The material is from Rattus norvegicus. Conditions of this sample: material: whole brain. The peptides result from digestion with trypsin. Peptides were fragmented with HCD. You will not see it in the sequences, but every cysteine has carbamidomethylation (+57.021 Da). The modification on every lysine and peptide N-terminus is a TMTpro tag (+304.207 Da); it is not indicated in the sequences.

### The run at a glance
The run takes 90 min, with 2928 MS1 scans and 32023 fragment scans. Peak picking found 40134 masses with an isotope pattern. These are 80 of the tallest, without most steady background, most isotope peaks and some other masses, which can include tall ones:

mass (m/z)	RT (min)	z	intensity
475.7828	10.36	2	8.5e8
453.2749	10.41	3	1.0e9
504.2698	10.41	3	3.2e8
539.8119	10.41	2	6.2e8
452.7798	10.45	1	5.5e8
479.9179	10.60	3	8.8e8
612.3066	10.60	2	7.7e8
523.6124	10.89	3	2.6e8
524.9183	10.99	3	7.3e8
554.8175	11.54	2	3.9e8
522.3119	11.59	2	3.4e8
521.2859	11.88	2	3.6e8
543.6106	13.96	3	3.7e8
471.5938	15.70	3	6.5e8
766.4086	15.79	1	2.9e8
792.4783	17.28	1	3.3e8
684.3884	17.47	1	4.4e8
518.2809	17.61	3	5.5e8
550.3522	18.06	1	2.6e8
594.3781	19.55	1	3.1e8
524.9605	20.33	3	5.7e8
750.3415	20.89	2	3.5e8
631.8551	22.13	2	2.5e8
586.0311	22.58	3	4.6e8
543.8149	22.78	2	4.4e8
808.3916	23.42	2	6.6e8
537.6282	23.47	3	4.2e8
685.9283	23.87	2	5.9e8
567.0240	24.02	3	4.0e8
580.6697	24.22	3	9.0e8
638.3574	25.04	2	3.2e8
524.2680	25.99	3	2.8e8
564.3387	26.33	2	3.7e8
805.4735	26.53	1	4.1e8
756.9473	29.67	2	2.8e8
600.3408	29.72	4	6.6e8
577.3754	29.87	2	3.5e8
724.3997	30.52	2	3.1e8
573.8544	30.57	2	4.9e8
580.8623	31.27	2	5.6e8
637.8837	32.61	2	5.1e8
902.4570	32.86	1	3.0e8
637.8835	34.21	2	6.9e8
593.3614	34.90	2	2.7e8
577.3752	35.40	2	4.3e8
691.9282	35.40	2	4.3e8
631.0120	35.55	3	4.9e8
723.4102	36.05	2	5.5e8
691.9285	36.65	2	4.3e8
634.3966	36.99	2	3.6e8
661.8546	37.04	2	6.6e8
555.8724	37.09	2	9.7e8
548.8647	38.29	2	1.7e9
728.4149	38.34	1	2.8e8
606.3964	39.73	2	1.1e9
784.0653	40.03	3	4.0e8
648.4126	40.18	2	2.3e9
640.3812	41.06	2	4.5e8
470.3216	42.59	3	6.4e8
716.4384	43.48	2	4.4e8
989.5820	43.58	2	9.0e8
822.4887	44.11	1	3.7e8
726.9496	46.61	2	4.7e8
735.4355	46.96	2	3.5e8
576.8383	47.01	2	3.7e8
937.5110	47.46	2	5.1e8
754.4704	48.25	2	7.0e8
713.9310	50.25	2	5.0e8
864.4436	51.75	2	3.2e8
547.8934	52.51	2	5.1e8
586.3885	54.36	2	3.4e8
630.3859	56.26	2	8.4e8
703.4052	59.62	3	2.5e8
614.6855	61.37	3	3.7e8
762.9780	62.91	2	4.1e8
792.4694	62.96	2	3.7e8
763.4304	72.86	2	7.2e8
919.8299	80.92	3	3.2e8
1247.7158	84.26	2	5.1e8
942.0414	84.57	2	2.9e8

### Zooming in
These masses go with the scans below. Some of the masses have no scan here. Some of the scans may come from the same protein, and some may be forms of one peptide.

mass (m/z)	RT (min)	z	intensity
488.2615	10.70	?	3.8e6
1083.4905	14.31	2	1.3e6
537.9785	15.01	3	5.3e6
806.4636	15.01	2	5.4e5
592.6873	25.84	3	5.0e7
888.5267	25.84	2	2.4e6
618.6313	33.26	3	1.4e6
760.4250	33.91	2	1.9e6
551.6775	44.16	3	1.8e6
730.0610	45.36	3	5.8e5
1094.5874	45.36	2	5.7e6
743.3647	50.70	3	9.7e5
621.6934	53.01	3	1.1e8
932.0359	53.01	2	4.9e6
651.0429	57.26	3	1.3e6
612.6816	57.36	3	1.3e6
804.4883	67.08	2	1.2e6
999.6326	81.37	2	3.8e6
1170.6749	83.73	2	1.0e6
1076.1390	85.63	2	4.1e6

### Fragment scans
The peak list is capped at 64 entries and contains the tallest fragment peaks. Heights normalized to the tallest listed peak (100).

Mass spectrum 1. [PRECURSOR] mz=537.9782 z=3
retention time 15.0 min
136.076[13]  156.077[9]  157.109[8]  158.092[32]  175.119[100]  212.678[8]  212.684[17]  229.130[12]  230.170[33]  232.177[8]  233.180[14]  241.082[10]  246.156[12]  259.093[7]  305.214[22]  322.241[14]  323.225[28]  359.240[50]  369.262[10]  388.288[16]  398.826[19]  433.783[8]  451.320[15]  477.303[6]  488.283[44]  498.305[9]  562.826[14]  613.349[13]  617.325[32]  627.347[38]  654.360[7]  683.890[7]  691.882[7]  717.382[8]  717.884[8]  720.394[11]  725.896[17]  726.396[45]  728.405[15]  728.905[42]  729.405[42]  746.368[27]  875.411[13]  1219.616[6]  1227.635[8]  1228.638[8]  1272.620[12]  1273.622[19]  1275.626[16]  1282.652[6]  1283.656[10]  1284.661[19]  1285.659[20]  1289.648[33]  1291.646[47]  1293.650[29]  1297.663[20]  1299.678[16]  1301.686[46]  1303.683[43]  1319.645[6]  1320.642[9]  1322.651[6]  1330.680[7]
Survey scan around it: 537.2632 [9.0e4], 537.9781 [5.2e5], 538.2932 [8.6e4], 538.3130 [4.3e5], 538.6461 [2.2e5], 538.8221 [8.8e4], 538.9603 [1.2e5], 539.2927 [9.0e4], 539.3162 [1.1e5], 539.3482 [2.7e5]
Interpreted peaks: 175.119 = y1, 359.240 = y3, 488.283 = y4, 627.347 = b5²⁺, 617.325 = y5, 158.092 = y1-NH3, 746.368 = y6, 305.214 = cleaved tag, 562.826 = b4²⁺, 875.411 = y7, 229.130 = y2-NH3, 246.156 = y2, 369.262 = b1²⁺, 498.305 = b3²⁺, 433.783 = b2²⁺, 157.109 = y1-H2O, 683.890 = b6²⁺
ID: KEEEELAR, 0.99

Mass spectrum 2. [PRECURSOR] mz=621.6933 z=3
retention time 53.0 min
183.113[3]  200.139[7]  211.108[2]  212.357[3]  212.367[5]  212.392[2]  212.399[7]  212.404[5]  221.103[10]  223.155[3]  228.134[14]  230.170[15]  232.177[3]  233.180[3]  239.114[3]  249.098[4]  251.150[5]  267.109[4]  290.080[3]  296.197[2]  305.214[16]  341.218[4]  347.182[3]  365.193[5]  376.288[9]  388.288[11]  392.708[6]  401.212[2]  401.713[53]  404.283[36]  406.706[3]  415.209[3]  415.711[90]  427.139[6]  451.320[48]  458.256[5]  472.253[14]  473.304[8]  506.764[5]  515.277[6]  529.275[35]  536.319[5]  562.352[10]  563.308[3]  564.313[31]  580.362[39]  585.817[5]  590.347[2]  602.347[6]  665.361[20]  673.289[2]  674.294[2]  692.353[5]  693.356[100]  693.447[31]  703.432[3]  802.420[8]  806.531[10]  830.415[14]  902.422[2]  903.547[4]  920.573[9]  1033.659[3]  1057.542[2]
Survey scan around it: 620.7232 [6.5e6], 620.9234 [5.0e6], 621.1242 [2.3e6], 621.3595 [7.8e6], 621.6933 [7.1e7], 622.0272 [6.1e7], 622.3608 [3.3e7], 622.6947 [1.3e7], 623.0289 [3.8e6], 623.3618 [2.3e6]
Interpreted peaks: 693.356 = b3, 415.711 = b4²⁺, 451.320 = y1, 580.362 = y2, 404.283 = b1, 529.275 = b6²⁺, 564.313 = b2, 693.447 = y3, 665.361 = a3, 305.214 = cleaved tag, 228.134 = internal-LN, 472.253 = b5²⁺, 830.415 = b4, 806.531 = y4, 562.352 = y2-H2O, 920.573 = y5, 376.288 = a1, 802.420 = a4, 200.139 = internal-LN-CO, 427.139 = internal-CEH, 536.319 = a2, 585.817 = b7²⁺, 251.150 = internal-HL, 365.193 = internal-HLN, 341.218 = internal-LNL, 267.109 = internal-EH, 249.098 = internal-EH-H2O, 903.547 = y5-NH3, 406.706 = b4-H2O²⁺, 223.155 = internal-HL-CO, 1033.659 = y6, 239.114 = internal-EH-CO, 290.080 = internal-CE, 1057.542 = b6
ID: VCEHLNLLEK, 0.99

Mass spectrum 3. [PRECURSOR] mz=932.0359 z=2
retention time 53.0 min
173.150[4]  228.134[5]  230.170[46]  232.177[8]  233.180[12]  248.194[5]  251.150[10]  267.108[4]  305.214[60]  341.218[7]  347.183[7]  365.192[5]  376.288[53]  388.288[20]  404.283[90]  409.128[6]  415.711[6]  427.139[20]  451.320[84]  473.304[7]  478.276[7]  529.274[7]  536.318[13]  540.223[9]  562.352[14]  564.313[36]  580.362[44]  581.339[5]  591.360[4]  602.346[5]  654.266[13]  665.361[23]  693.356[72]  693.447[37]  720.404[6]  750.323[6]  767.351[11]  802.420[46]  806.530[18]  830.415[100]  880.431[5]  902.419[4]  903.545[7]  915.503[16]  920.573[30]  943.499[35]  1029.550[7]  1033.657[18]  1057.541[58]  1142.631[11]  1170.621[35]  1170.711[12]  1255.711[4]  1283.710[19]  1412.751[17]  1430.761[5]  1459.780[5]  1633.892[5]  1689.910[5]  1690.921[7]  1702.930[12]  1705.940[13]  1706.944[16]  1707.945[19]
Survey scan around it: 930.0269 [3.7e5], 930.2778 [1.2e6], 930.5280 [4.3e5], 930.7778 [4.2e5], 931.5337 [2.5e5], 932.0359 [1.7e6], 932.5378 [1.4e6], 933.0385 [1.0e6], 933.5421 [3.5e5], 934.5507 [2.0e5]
Same neutral mass as scan 2, in a different charge state and at about the same time. The peaks in common include scan 2's b6, b6²⁺, y1, y2, y3, y4, y5 and y6.
Interpreted peaks: 830.415 = b4, 404.283 = b1, 451.320 = y1, 693.356 = b3, 305.214 = cleaved tag, 1057.541 = b6, 376.288 = a1, 802.420 = a4, 580.362 = y2, 693.447 = y3, 564.313 = b2, 943.499 = b5, 1170.621 = b7, 920.573 = y5, 665.361 = a3, 427.139 = internal-CEH, 1283.710 = b8, 1033.657 = y6, 806.530 = y4, 1412.751 = b9, 915.503 = a5, 562.352 = y2-H2O, 536.318 = a2, 1170.711 = y7, 1142.631 = a7, 251.150 = internal-HL, 540.223 = internal-CEHL, 1029.550 = a6, 529.274 = b6²⁺, 903.545 = y5-NH3, 341.218 = internal-LNL, 478.276 = internal-HLNL, 409.128 = internal-CEH-H2O, 1459.780 = y9, 365.192 = internal-HLN, 228.134 = internal-LN, 267.108 = internal-EH, 1255.711 = a8
ID: VCEHLNLLEK, 0.99

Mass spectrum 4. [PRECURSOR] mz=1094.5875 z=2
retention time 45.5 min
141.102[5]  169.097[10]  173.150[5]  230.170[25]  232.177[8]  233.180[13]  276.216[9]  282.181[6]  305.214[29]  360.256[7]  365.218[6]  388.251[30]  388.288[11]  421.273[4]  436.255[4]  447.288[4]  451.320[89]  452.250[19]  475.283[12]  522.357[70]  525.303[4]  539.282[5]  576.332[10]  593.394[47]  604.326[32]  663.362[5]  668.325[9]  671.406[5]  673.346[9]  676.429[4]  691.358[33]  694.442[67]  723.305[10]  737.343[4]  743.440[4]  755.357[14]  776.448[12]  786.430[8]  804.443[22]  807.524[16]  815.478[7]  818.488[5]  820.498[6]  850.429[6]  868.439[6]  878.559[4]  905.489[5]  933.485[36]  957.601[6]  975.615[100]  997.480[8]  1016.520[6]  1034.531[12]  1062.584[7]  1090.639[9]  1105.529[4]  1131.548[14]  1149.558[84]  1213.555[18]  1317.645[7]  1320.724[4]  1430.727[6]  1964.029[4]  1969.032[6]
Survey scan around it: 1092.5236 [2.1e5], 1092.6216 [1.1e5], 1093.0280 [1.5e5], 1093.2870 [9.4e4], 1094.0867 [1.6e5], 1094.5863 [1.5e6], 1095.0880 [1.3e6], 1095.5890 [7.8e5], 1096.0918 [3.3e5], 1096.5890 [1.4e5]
Interpreted peaks: 975.615 = y7, 451.320 = y1, 1149.558 = b8-CH4SO, 522.357 = y2, 694.442 = y4, 593.394 = y3, 933.485 = b6-CH4SO, 691.358 = b4-CH4SO, 604.326 = b3-CH4SO, 305.214 = cleaved tag, 804.443 = b5-CH4SO, 452.250 = b1, 1213.555 = b8, 807.524 = y5, 755.357 = b4, 1034.531 = b7-CH4SO, 475.283 = b2-CH4SO, 169.097 = internal-PA, 668.325 = b3, 1090.639 = y8, 997.480 = b6, 1317.645 = b10-CH4SO, 1062.584 = parent-CH4SO²⁺, 868.439 = b5, 1430.727 = b11-CH4SO, 957.601 = y7-H2O, 850.429 = b5-H2O, 282.181 = internal-PAI, 539.282 = b2, 141.102 = internal-PA-CO, 676.429 = y4-H2O, 737.343 = b4-H2O, 525.303 = internal-PAITAA, 1320.724 = y10, 878.559 = y6
ID: M[Oxidation]SESLETDPAITAAK, 0.99

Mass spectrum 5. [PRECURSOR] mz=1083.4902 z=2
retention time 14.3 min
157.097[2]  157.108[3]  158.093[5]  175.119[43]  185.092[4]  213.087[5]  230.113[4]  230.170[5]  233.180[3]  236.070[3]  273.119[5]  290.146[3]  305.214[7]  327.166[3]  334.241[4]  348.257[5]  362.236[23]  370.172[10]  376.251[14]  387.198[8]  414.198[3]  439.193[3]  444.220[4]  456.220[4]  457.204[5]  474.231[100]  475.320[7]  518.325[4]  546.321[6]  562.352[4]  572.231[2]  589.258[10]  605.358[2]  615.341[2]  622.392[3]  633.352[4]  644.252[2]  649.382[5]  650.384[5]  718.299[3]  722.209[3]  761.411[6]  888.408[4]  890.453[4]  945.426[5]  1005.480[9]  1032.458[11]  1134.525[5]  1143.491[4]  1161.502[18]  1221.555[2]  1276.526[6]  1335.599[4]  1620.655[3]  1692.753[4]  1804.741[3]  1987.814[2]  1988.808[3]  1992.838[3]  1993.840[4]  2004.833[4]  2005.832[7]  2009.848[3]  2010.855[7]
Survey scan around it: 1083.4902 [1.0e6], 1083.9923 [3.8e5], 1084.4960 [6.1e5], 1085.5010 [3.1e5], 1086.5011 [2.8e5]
Interpreted peaks: 474.231 = y4, 175.119 = y1, 362.236 = b1, 1161.502 = y11, 1032.458 = y10, 589.258 = y5, 370.172 = y3-NH3, 1005.480 = b7, 387.198 = y3, 305.214 = cleaved tag, 1276.526 = y12, 761.411 = b5, 546.321 = b3, 1134.525 = b8, 273.119 = y2-NH3, 213.087 = internal-PD, 945.426 = y9, 158.093 = y1-NH3, 457.204 = y4-NH3, 890.453 = b6, 1692.753 = b14, 1335.599 = b11, 888.408 = y8, 1143.491 = y11-H2O, 334.241 = a1, 456.220 = y4-H2O, 185.092 = internal-PS, 518.325 = a3, 633.352 = b4, 1804.741 = y17, 718.299 = y6, 290.146 = y2, 157.108 = y1-H2O, 1620.655 = y15, 615.341 = b4-H2O, 572.231 = y5-NH3, 644.252 = internal-PSSQED, 1221.555 = b9, 157.097 = internal-PS-CO, 605.358 = a4
ID: GPSSQEDESGGIEDSPDR, 0.99

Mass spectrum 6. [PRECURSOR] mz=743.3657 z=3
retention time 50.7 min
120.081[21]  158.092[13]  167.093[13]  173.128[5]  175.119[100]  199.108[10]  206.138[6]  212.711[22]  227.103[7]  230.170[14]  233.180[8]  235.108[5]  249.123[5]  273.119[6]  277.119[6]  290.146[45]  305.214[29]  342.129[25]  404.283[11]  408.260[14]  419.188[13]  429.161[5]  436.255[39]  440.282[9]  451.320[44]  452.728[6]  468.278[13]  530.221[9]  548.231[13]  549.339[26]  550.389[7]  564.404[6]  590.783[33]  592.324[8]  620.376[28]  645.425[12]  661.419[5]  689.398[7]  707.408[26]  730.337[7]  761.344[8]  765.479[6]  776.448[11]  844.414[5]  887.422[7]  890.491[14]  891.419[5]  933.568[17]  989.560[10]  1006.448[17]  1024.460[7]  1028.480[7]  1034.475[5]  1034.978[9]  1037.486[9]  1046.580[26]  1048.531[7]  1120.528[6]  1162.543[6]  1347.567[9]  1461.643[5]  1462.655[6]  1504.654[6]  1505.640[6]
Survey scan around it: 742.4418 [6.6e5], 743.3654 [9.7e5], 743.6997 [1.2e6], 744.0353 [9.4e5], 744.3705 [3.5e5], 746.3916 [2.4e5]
Interpreted peaks: 175.119 = y1, 290.146 = y2, 436.255 = b1, 590.783 = y9²⁺, 305.214 = cleaved tag, 620.376 = b3, 707.408 = b4, 549.339 = b2, 342.129 = internal-PED, 120.081 = imm. F, 408.260 = a1, 419.188 = y3, 158.092 = y1-NH3, 548.231 = y4, 199.108 = internal-PE-CO, 530.221 = y4-H2O, 761.344 = y12²⁺, 1048.531 = b7, 227.103 = internal-PE, 689.398 = b4-H2O, 887.422 = y7-NH3, 273.119 = y2-NH3, 1162.543 = y9-H2O, 277.119 = internal-FE, 452.728 = y7²⁺, 1504.654 = y12-NH3, 249.123 = internal-FE-CO, 429.161 = internal-SPED
ID: MLASPEDFETVREEDR, 0.99

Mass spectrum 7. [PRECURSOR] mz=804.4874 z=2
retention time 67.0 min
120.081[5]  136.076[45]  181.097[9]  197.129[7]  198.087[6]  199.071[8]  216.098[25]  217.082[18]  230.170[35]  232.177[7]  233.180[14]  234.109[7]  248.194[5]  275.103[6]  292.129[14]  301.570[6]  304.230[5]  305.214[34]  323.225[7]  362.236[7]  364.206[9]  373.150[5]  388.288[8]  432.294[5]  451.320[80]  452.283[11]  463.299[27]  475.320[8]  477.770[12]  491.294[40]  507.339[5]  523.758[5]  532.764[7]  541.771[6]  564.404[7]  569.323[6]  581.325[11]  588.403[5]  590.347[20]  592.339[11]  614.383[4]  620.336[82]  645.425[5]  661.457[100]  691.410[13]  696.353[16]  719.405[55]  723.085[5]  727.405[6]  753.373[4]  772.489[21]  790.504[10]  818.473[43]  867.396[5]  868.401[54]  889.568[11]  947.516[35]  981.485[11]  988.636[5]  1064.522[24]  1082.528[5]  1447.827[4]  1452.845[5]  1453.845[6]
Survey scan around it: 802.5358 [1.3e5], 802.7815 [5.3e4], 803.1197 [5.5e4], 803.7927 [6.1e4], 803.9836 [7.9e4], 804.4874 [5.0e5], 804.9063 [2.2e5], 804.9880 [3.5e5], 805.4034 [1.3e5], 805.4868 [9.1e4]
Interpreted peaks: 661.457 = y3, 620.336 = b2, 451.320 = y1, 719.405 = b3, 818.473 = b4, 491.294 = b1, 947.516 = b5, 305.214 = cleaved tag, 463.299 = a1, 772.489 = y4-H2O, 691.410 = a3, 889.568 = y5, 592.339 = a2, 790.504 = y4, 564.404 = y2, 988.636 = y6
ID: WEVVEPLK, 0.99

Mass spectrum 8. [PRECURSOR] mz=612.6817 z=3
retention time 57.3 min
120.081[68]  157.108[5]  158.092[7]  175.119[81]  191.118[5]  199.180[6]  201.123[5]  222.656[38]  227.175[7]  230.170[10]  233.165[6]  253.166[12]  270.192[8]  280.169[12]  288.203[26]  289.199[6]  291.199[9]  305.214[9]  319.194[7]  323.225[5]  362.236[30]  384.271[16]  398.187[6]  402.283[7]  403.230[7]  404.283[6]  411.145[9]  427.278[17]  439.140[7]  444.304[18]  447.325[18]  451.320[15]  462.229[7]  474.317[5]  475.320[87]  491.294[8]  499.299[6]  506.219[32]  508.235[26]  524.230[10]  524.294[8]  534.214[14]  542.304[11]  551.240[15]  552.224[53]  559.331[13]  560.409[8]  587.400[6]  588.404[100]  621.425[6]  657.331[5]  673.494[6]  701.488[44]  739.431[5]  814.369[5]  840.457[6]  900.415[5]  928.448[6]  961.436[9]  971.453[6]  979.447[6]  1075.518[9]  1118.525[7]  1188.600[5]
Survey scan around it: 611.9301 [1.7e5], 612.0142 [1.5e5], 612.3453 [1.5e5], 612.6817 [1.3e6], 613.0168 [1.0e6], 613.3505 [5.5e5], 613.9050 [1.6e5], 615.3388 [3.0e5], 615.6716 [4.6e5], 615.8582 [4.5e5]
Interpreted peaks: 588.404 = b3, 475.320 = b2, 175.119 = y1, 120.081 = imm. F, 701.488 = b4, 222.656 = y3²⁺, 362.236 = b1, 444.304 = y3, 447.325 = a2, 427.278 = y3-NH3, 559.331 = y4, 280.169 = y4²⁺, 542.304 = y4-NH3, 305.214 = cleaved tag, 560.409 = a3, 270.192 = internal-IR, 158.092 = y1-NH3, 227.175 = internal-II, 1118.525 = y9-NH3, 199.180 = internal-II-CO, 673.494 = a4, 971.453 = y8-NH3, 157.108 = y1-H2O, 900.415 = y7-NH3, 657.331 = y5-NH3
ID: GIIIFANEDDIRR, 0.99

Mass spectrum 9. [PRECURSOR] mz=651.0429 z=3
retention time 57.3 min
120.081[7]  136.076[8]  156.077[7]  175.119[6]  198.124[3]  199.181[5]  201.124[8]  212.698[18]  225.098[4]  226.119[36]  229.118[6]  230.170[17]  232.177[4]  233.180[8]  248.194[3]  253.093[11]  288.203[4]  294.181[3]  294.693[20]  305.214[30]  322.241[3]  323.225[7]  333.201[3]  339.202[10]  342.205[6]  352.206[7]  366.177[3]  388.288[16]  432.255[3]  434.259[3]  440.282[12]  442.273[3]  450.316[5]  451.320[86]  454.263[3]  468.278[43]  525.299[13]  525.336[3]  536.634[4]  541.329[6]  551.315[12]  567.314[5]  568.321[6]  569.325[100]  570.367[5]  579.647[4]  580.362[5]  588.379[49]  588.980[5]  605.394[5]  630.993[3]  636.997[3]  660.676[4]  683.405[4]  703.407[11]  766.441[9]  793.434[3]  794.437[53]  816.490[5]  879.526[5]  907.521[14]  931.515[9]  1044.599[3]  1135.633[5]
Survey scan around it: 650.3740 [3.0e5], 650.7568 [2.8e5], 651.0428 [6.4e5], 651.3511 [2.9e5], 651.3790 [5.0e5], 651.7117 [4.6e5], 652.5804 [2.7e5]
Interpreted peaks: 569.325 = b2, 451.320 = y1, 794.437 = b4, 588.379 = y2, 468.278 = b1, 226.119 = internal-PQ, 305.214 = cleaved tag, 294.693 = y2²⁺, 907.521 = b5, 551.315 = b2-H2O, 440.282 = a1, 253.093 = internal-DH, 703.407 = y3, 339.202 = internal-PQL, 766.441 = a4, 931.515 = y5, 201.124 = internal-ID-CO, 136.076 = imm. Y, 352.206 = y3²⁺, 342.205 = internal-LID, 541.329 = a2, 229.118 = internal-ID, 1135.633 = b7, 816.490 = y4, 879.526 = a5, 567.314 = internal-PQLID, 570.367 = y2-H2O, 225.098 = internal-DH-CO, 1044.599 = y6, 366.177 = internal-LDH, 198.124 = internal-PQ-CO
ID: YTPQLIDLDHK, 0.99

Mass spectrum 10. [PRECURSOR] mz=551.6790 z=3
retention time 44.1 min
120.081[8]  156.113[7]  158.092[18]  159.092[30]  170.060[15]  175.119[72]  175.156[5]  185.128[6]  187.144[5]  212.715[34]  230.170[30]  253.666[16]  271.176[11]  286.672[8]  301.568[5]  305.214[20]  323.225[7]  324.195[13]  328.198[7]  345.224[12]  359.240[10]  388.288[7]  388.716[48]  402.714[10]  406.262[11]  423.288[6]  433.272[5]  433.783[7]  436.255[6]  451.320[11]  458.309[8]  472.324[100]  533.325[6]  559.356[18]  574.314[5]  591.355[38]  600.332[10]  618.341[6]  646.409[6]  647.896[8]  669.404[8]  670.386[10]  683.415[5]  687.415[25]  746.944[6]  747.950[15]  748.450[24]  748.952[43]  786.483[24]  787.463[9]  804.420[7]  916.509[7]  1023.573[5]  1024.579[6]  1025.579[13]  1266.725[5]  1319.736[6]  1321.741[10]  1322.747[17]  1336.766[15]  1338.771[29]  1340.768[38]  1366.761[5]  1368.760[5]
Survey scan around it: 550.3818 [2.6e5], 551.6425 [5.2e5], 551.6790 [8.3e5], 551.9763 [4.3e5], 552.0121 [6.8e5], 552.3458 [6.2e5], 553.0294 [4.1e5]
Interpreted peaks: 472.324 = y4, 175.119 = y1, 591.355 = b5²⁺, 305.214 = cleaved tag, 158.092 = y1-NH3, 271.176 = y2-NH3, 359.240 = y3, 787.463 = y7, 647.896 = b6²⁺, 916.509 = y8, 433.783 = b2²⁺, 683.415 = b7²⁺
ID: KELSDIALR, 0.99

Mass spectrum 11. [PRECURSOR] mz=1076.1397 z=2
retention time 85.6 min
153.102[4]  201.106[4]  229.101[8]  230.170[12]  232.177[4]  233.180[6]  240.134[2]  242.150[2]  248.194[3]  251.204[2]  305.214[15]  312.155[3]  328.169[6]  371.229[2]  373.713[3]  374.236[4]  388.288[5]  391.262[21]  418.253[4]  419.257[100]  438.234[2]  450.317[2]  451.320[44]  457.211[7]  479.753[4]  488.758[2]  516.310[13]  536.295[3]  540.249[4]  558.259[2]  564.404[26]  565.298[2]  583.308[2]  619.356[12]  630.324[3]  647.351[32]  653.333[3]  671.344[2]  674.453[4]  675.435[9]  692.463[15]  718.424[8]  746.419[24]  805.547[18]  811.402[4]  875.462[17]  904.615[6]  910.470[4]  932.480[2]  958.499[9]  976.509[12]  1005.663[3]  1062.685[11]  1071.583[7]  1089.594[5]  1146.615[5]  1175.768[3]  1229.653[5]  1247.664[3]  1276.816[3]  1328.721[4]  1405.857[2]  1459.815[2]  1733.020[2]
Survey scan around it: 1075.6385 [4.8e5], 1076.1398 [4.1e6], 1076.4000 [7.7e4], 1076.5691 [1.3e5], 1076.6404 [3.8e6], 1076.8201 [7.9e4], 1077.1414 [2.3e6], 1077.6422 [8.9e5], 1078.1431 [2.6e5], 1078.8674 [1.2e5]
Interpreted peaks: 419.257 = b1, 451.320 = y1, 647.351 = b3, 564.404 = y2, 746.419 = b4, 391.262 = a1, 805.547 = y4, 875.462 = b5, 692.463 = y3, 305.214 = cleaved tag, 516.310 = b2, 619.356 = a3, 976.509 = b6, 1062.685 = y7, 958.499 = b6-H2O, 675.435 = y3-NH3, 718.424 = a4, 229.101 = internal-PM, 457.211 = internal-PMVE, 1071.583 = b7-H2O, 328.169 = internal-PMV, 904.615 = y5, 1229.653 = b9-H2O, 1089.594 = b7, 1146.615 = b8, 674.453 = y3-H2O, 1328.721 = b10-H2O, 201.106 = internal-PM-CO, 1175.768 = y8, 1247.664 = b9, 630.324 = b3-NH3, 1005.663 = y6, 1276.816 = y9, 242.150 = internal-LQ, 558.259 = internal-PMVET, 371.229 = internal-LGTV, 1405.857 = y10, 1733.020 = y13, 1459.815 = b11, 671.344 = internal-PMVETL
ID: NPMVETLGTVLQLK, 0.99

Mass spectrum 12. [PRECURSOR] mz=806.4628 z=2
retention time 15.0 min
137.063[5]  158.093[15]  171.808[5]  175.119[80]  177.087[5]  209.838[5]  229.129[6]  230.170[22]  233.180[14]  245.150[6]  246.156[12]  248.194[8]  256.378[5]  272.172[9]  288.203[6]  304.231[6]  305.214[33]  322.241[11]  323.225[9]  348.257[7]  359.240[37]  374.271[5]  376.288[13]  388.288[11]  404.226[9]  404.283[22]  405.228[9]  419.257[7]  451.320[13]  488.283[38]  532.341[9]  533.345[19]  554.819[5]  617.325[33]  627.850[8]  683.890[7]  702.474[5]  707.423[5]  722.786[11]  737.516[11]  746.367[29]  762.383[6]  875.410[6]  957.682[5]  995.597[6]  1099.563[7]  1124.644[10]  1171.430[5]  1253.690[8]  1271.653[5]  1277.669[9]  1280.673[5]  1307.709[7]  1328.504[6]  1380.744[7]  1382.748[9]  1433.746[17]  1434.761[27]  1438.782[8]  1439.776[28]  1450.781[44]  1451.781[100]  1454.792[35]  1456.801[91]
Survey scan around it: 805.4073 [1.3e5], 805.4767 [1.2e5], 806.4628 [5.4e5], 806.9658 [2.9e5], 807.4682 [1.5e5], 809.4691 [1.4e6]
Same neutral mass as scan 1, in a different charge state and at about the same time. Recurring here: that scan's b6²⁺, y1, y2, y3, y4, y5, y6 and y7.
Interpreted peaks: 175.119 = y1, 488.283 = y4, 359.240 = y3, 305.214 = cleaved tag, 617.325 = y5, 746.367 = y6, 158.093 = y1-NH3, 246.156 = y2, 737.516 = b1, 1124.644 = b4, 1253.690 = b5, 683.890 = b6²⁺, 995.597 = b3, 875.410 = y7, 229.129 = y2-NH3
ID: KEEEELAR, 0.99

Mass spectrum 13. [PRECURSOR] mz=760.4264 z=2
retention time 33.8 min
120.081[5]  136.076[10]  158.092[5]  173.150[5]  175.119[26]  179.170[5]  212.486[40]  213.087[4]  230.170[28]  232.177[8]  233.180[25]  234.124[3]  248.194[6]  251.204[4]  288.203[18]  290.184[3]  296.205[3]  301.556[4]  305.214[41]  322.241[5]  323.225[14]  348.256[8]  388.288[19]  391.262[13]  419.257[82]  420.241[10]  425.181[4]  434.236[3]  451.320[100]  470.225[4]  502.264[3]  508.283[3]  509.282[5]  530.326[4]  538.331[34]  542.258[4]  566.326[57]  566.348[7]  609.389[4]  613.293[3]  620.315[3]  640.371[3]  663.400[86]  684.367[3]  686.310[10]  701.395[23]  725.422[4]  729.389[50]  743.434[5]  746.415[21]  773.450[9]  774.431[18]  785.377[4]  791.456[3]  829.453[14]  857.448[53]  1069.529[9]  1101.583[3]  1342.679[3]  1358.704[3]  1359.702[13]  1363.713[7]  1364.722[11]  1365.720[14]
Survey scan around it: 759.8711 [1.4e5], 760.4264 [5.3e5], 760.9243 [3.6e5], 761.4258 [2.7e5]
Interpreted peaks: 451.320 = y1, 663.400 = y3, 419.257 = b1, 566.326 = b2, 857.448 = b4, 729.389 = b3, 305.214 = cleaved tag, 538.331 = a2, 701.395 = a3, 774.431 = y4-NH3, 829.453 = a4, 391.262 = a1, 136.076 = imm. Y, 1069.529 = b6, 773.450 = y4-H2O, 566.348 = y2, 120.081 = imm. F, 213.087 = internal-PD, 791.456 = y4, 1101.583 = y6
ID: NFYQPDK, 0.99

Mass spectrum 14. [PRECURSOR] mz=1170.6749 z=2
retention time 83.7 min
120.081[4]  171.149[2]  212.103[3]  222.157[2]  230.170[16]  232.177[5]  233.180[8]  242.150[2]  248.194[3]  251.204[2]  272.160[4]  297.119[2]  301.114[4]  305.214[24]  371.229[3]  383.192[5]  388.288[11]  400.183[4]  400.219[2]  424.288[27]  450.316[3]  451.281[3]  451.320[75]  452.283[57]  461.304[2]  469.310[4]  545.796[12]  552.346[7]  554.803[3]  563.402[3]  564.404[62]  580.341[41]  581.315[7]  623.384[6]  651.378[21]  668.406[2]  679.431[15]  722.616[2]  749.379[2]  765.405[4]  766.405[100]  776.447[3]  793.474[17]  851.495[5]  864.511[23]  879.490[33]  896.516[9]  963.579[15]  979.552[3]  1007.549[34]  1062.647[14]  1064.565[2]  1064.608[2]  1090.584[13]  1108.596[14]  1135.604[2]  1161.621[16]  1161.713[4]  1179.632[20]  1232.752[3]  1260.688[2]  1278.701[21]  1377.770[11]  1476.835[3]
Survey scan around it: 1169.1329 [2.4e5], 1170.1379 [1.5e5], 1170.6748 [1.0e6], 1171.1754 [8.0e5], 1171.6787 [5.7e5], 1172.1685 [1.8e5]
Interpreted peaks: 766.405 = b4, 451.320 = y1, 564.404 = y2, 452.283 = b1, 580.341 = b2, 1007.549 = b6, 879.490 = b5, 424.288 = a1, 305.214 = cleaved tag, 864.511 = y5, 651.378 = b3, 1278.701 = b9, 1179.632 = b8, 793.474 = y4, 1161.621 = b8-H2O, 679.431 = y3, 963.579 = y6, 1108.596 = b7, 1062.647 = y7, 1090.584 = b7-H2O, 1377.770 = b10, 552.346 = a2, 623.384 = a3, 851.495 = a5, 1161.713 = y8, 120.081 = imm. F, 272.160 = internal-TAV, 400.183 = internal-VAND, 301.114 = internal-AND, 1232.752 = y9, 979.552 = a6, 371.229 = internal-TAVV, 1476.835 = b11, 776.447 = y4-NH3, 749.379 = b4-NH3, 400.219 = internal-QTAV, 242.150 = internal-LQ, 1260.688 = b9-H2O
ID: FQADLQTAVVVANDIK, 0.99

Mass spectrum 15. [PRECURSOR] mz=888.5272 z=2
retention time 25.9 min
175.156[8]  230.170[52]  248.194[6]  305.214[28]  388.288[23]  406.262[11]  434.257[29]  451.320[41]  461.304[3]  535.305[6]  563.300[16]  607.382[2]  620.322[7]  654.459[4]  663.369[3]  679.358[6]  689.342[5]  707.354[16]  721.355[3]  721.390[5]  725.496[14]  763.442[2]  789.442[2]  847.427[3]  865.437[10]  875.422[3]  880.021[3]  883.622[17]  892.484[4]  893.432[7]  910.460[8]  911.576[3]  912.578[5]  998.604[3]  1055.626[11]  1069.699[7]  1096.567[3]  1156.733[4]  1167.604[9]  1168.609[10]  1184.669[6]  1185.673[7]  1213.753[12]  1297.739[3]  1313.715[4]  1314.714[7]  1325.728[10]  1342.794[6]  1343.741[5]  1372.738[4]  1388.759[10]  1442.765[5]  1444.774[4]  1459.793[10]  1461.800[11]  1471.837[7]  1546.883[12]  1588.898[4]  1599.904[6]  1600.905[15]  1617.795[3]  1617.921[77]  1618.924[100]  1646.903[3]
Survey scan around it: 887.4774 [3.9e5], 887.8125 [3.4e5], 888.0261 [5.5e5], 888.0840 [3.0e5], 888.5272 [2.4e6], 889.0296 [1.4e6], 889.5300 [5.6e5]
Interpreted peaks: 451.320 = y1, 434.257 = b1, 305.214 = cleaved tag, 883.622 = y2, 563.300 = b2, 707.354 = b4, 1213.753 = y5, 406.262 = a1, 1325.728 = b6, 865.437 = a5, 893.432 = b5, 620.322 = b3, 1069.699 = y3, 1342.794 = y6, 679.358 = a4, 535.305 = a2, 689.342 = b4-H2O, 1156.733 = y4, 1297.739 = a6, 663.369 = b6²⁺, 875.422 = b5-H2O, 880.021 = parent-NH3²⁺, 763.442 = internal-GSWK, 607.382 = y5²⁺
ID: EEGSWKK, 0.99

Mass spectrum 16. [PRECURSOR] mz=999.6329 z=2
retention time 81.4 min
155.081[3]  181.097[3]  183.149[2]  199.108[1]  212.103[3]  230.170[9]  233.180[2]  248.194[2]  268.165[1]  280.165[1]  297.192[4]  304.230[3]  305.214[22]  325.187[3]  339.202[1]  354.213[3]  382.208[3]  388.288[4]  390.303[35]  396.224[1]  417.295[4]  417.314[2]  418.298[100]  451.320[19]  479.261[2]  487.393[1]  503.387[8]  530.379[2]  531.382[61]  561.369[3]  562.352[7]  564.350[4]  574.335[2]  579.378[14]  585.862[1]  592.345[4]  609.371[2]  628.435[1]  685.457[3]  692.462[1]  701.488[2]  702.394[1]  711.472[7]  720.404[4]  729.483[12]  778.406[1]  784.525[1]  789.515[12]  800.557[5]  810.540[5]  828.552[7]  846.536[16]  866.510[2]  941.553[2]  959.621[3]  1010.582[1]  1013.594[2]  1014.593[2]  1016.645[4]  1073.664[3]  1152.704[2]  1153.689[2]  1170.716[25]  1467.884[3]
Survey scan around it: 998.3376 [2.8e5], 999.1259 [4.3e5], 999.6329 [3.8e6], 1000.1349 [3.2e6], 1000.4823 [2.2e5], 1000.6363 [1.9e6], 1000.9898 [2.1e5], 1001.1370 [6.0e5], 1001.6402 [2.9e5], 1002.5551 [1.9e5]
Interpreted peaks: 418.298 = b1, 531.382 = b2, 390.303 = a1, 1170.716 = y9, 305.214 = cleaved tag, 451.320 = y1, 846.536 = y5, 579.378 = y2, 729.483 = b4, 789.515 = y4, 503.387 = a2, 711.472 = b4-H2O, 828.552 = b5, 562.352 = y2-NH3, 800.557 = a5, 810.540 = b5-H2O, 1016.645 = y7, 212.103 = internal-PGG, 1073.664 = y8, 382.208 = internal-PGGLG, 325.187 = internal-PGGL, 181.097 = internal-PT-H2O, 155.081 = internal-PG, 561.369 = y2-H2O, 1467.884 = y12, 959.621 = y6, 701.488 = a4, 1153.689 = y9-NH3, 479.261 = internal-PGGLGP, 339.202 = internal-PIQ, 628.435 = b3, 268.165 = internal-LGP, 585.862 = y9²⁺, 692.462 = y3, 199.108 = internal-PT, 396.224 = internal-GPIQ
ID: LLPTVPGGLGPIQK, 0.99

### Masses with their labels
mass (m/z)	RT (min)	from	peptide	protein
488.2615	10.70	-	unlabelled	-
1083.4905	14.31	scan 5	GPSSQEDESGGIEDSPDR	Epb41l1 (or a close relative)
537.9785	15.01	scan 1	KEEEELAR	Stambp
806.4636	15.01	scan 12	KEEEELAR	Stambp
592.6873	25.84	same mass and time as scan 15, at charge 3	EEGSWKK	Atp1b1
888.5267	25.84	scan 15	EEGSWKK	Atp1b1
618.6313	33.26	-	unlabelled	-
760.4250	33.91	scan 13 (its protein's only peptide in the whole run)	NFYQPDK	Pla2g7 (rests on one peptide)
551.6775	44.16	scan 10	KELSDIALR	Aldoc
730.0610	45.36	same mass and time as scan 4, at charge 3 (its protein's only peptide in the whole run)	M[Oxidation]SESLETDPAITAAK	Rab3c (rests on one peptide)
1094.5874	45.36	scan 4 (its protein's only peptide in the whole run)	M[Oxidation]SESLETDPAITAAK	Rab3c (rests on one peptide)
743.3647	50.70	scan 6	MLASPEDFETVREEDR	Epb41l1 (or a close relative)
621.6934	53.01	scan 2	VCEHLNLLEK	Epb41l1 (or a close relative)
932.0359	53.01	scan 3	VCEHLNLLEK	Epb41l1 (or a close relative)
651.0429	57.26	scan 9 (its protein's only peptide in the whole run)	YTPQLIDLDHK	Ift46 (rests on one peptide)
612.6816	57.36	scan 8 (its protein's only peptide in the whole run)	GIIIFANEDDIRR	Grm4 (or a close relative) (rests on one peptide)
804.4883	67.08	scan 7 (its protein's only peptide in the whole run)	WEVVEPLK	Pxk (rests on one peptide)
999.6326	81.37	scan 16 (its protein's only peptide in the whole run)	LLPTVPGGLGPIQK	Tcp11l1 (rests on one peptide)
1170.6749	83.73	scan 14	FQADLQTAVVVANDIK	Specc1
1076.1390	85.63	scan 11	NPMVETLGTVLQLK	Ptpn11

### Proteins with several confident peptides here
- Scans 2, 3, 5 and 6: 3 peptides of Isoform L of Band 4.1-like protein 1 (Epb41l1, Q9WTP0-2). These scans cover residues 126-135, 666-681 and 1335-1352 of its 1551 residues. Each could also come from a close relative.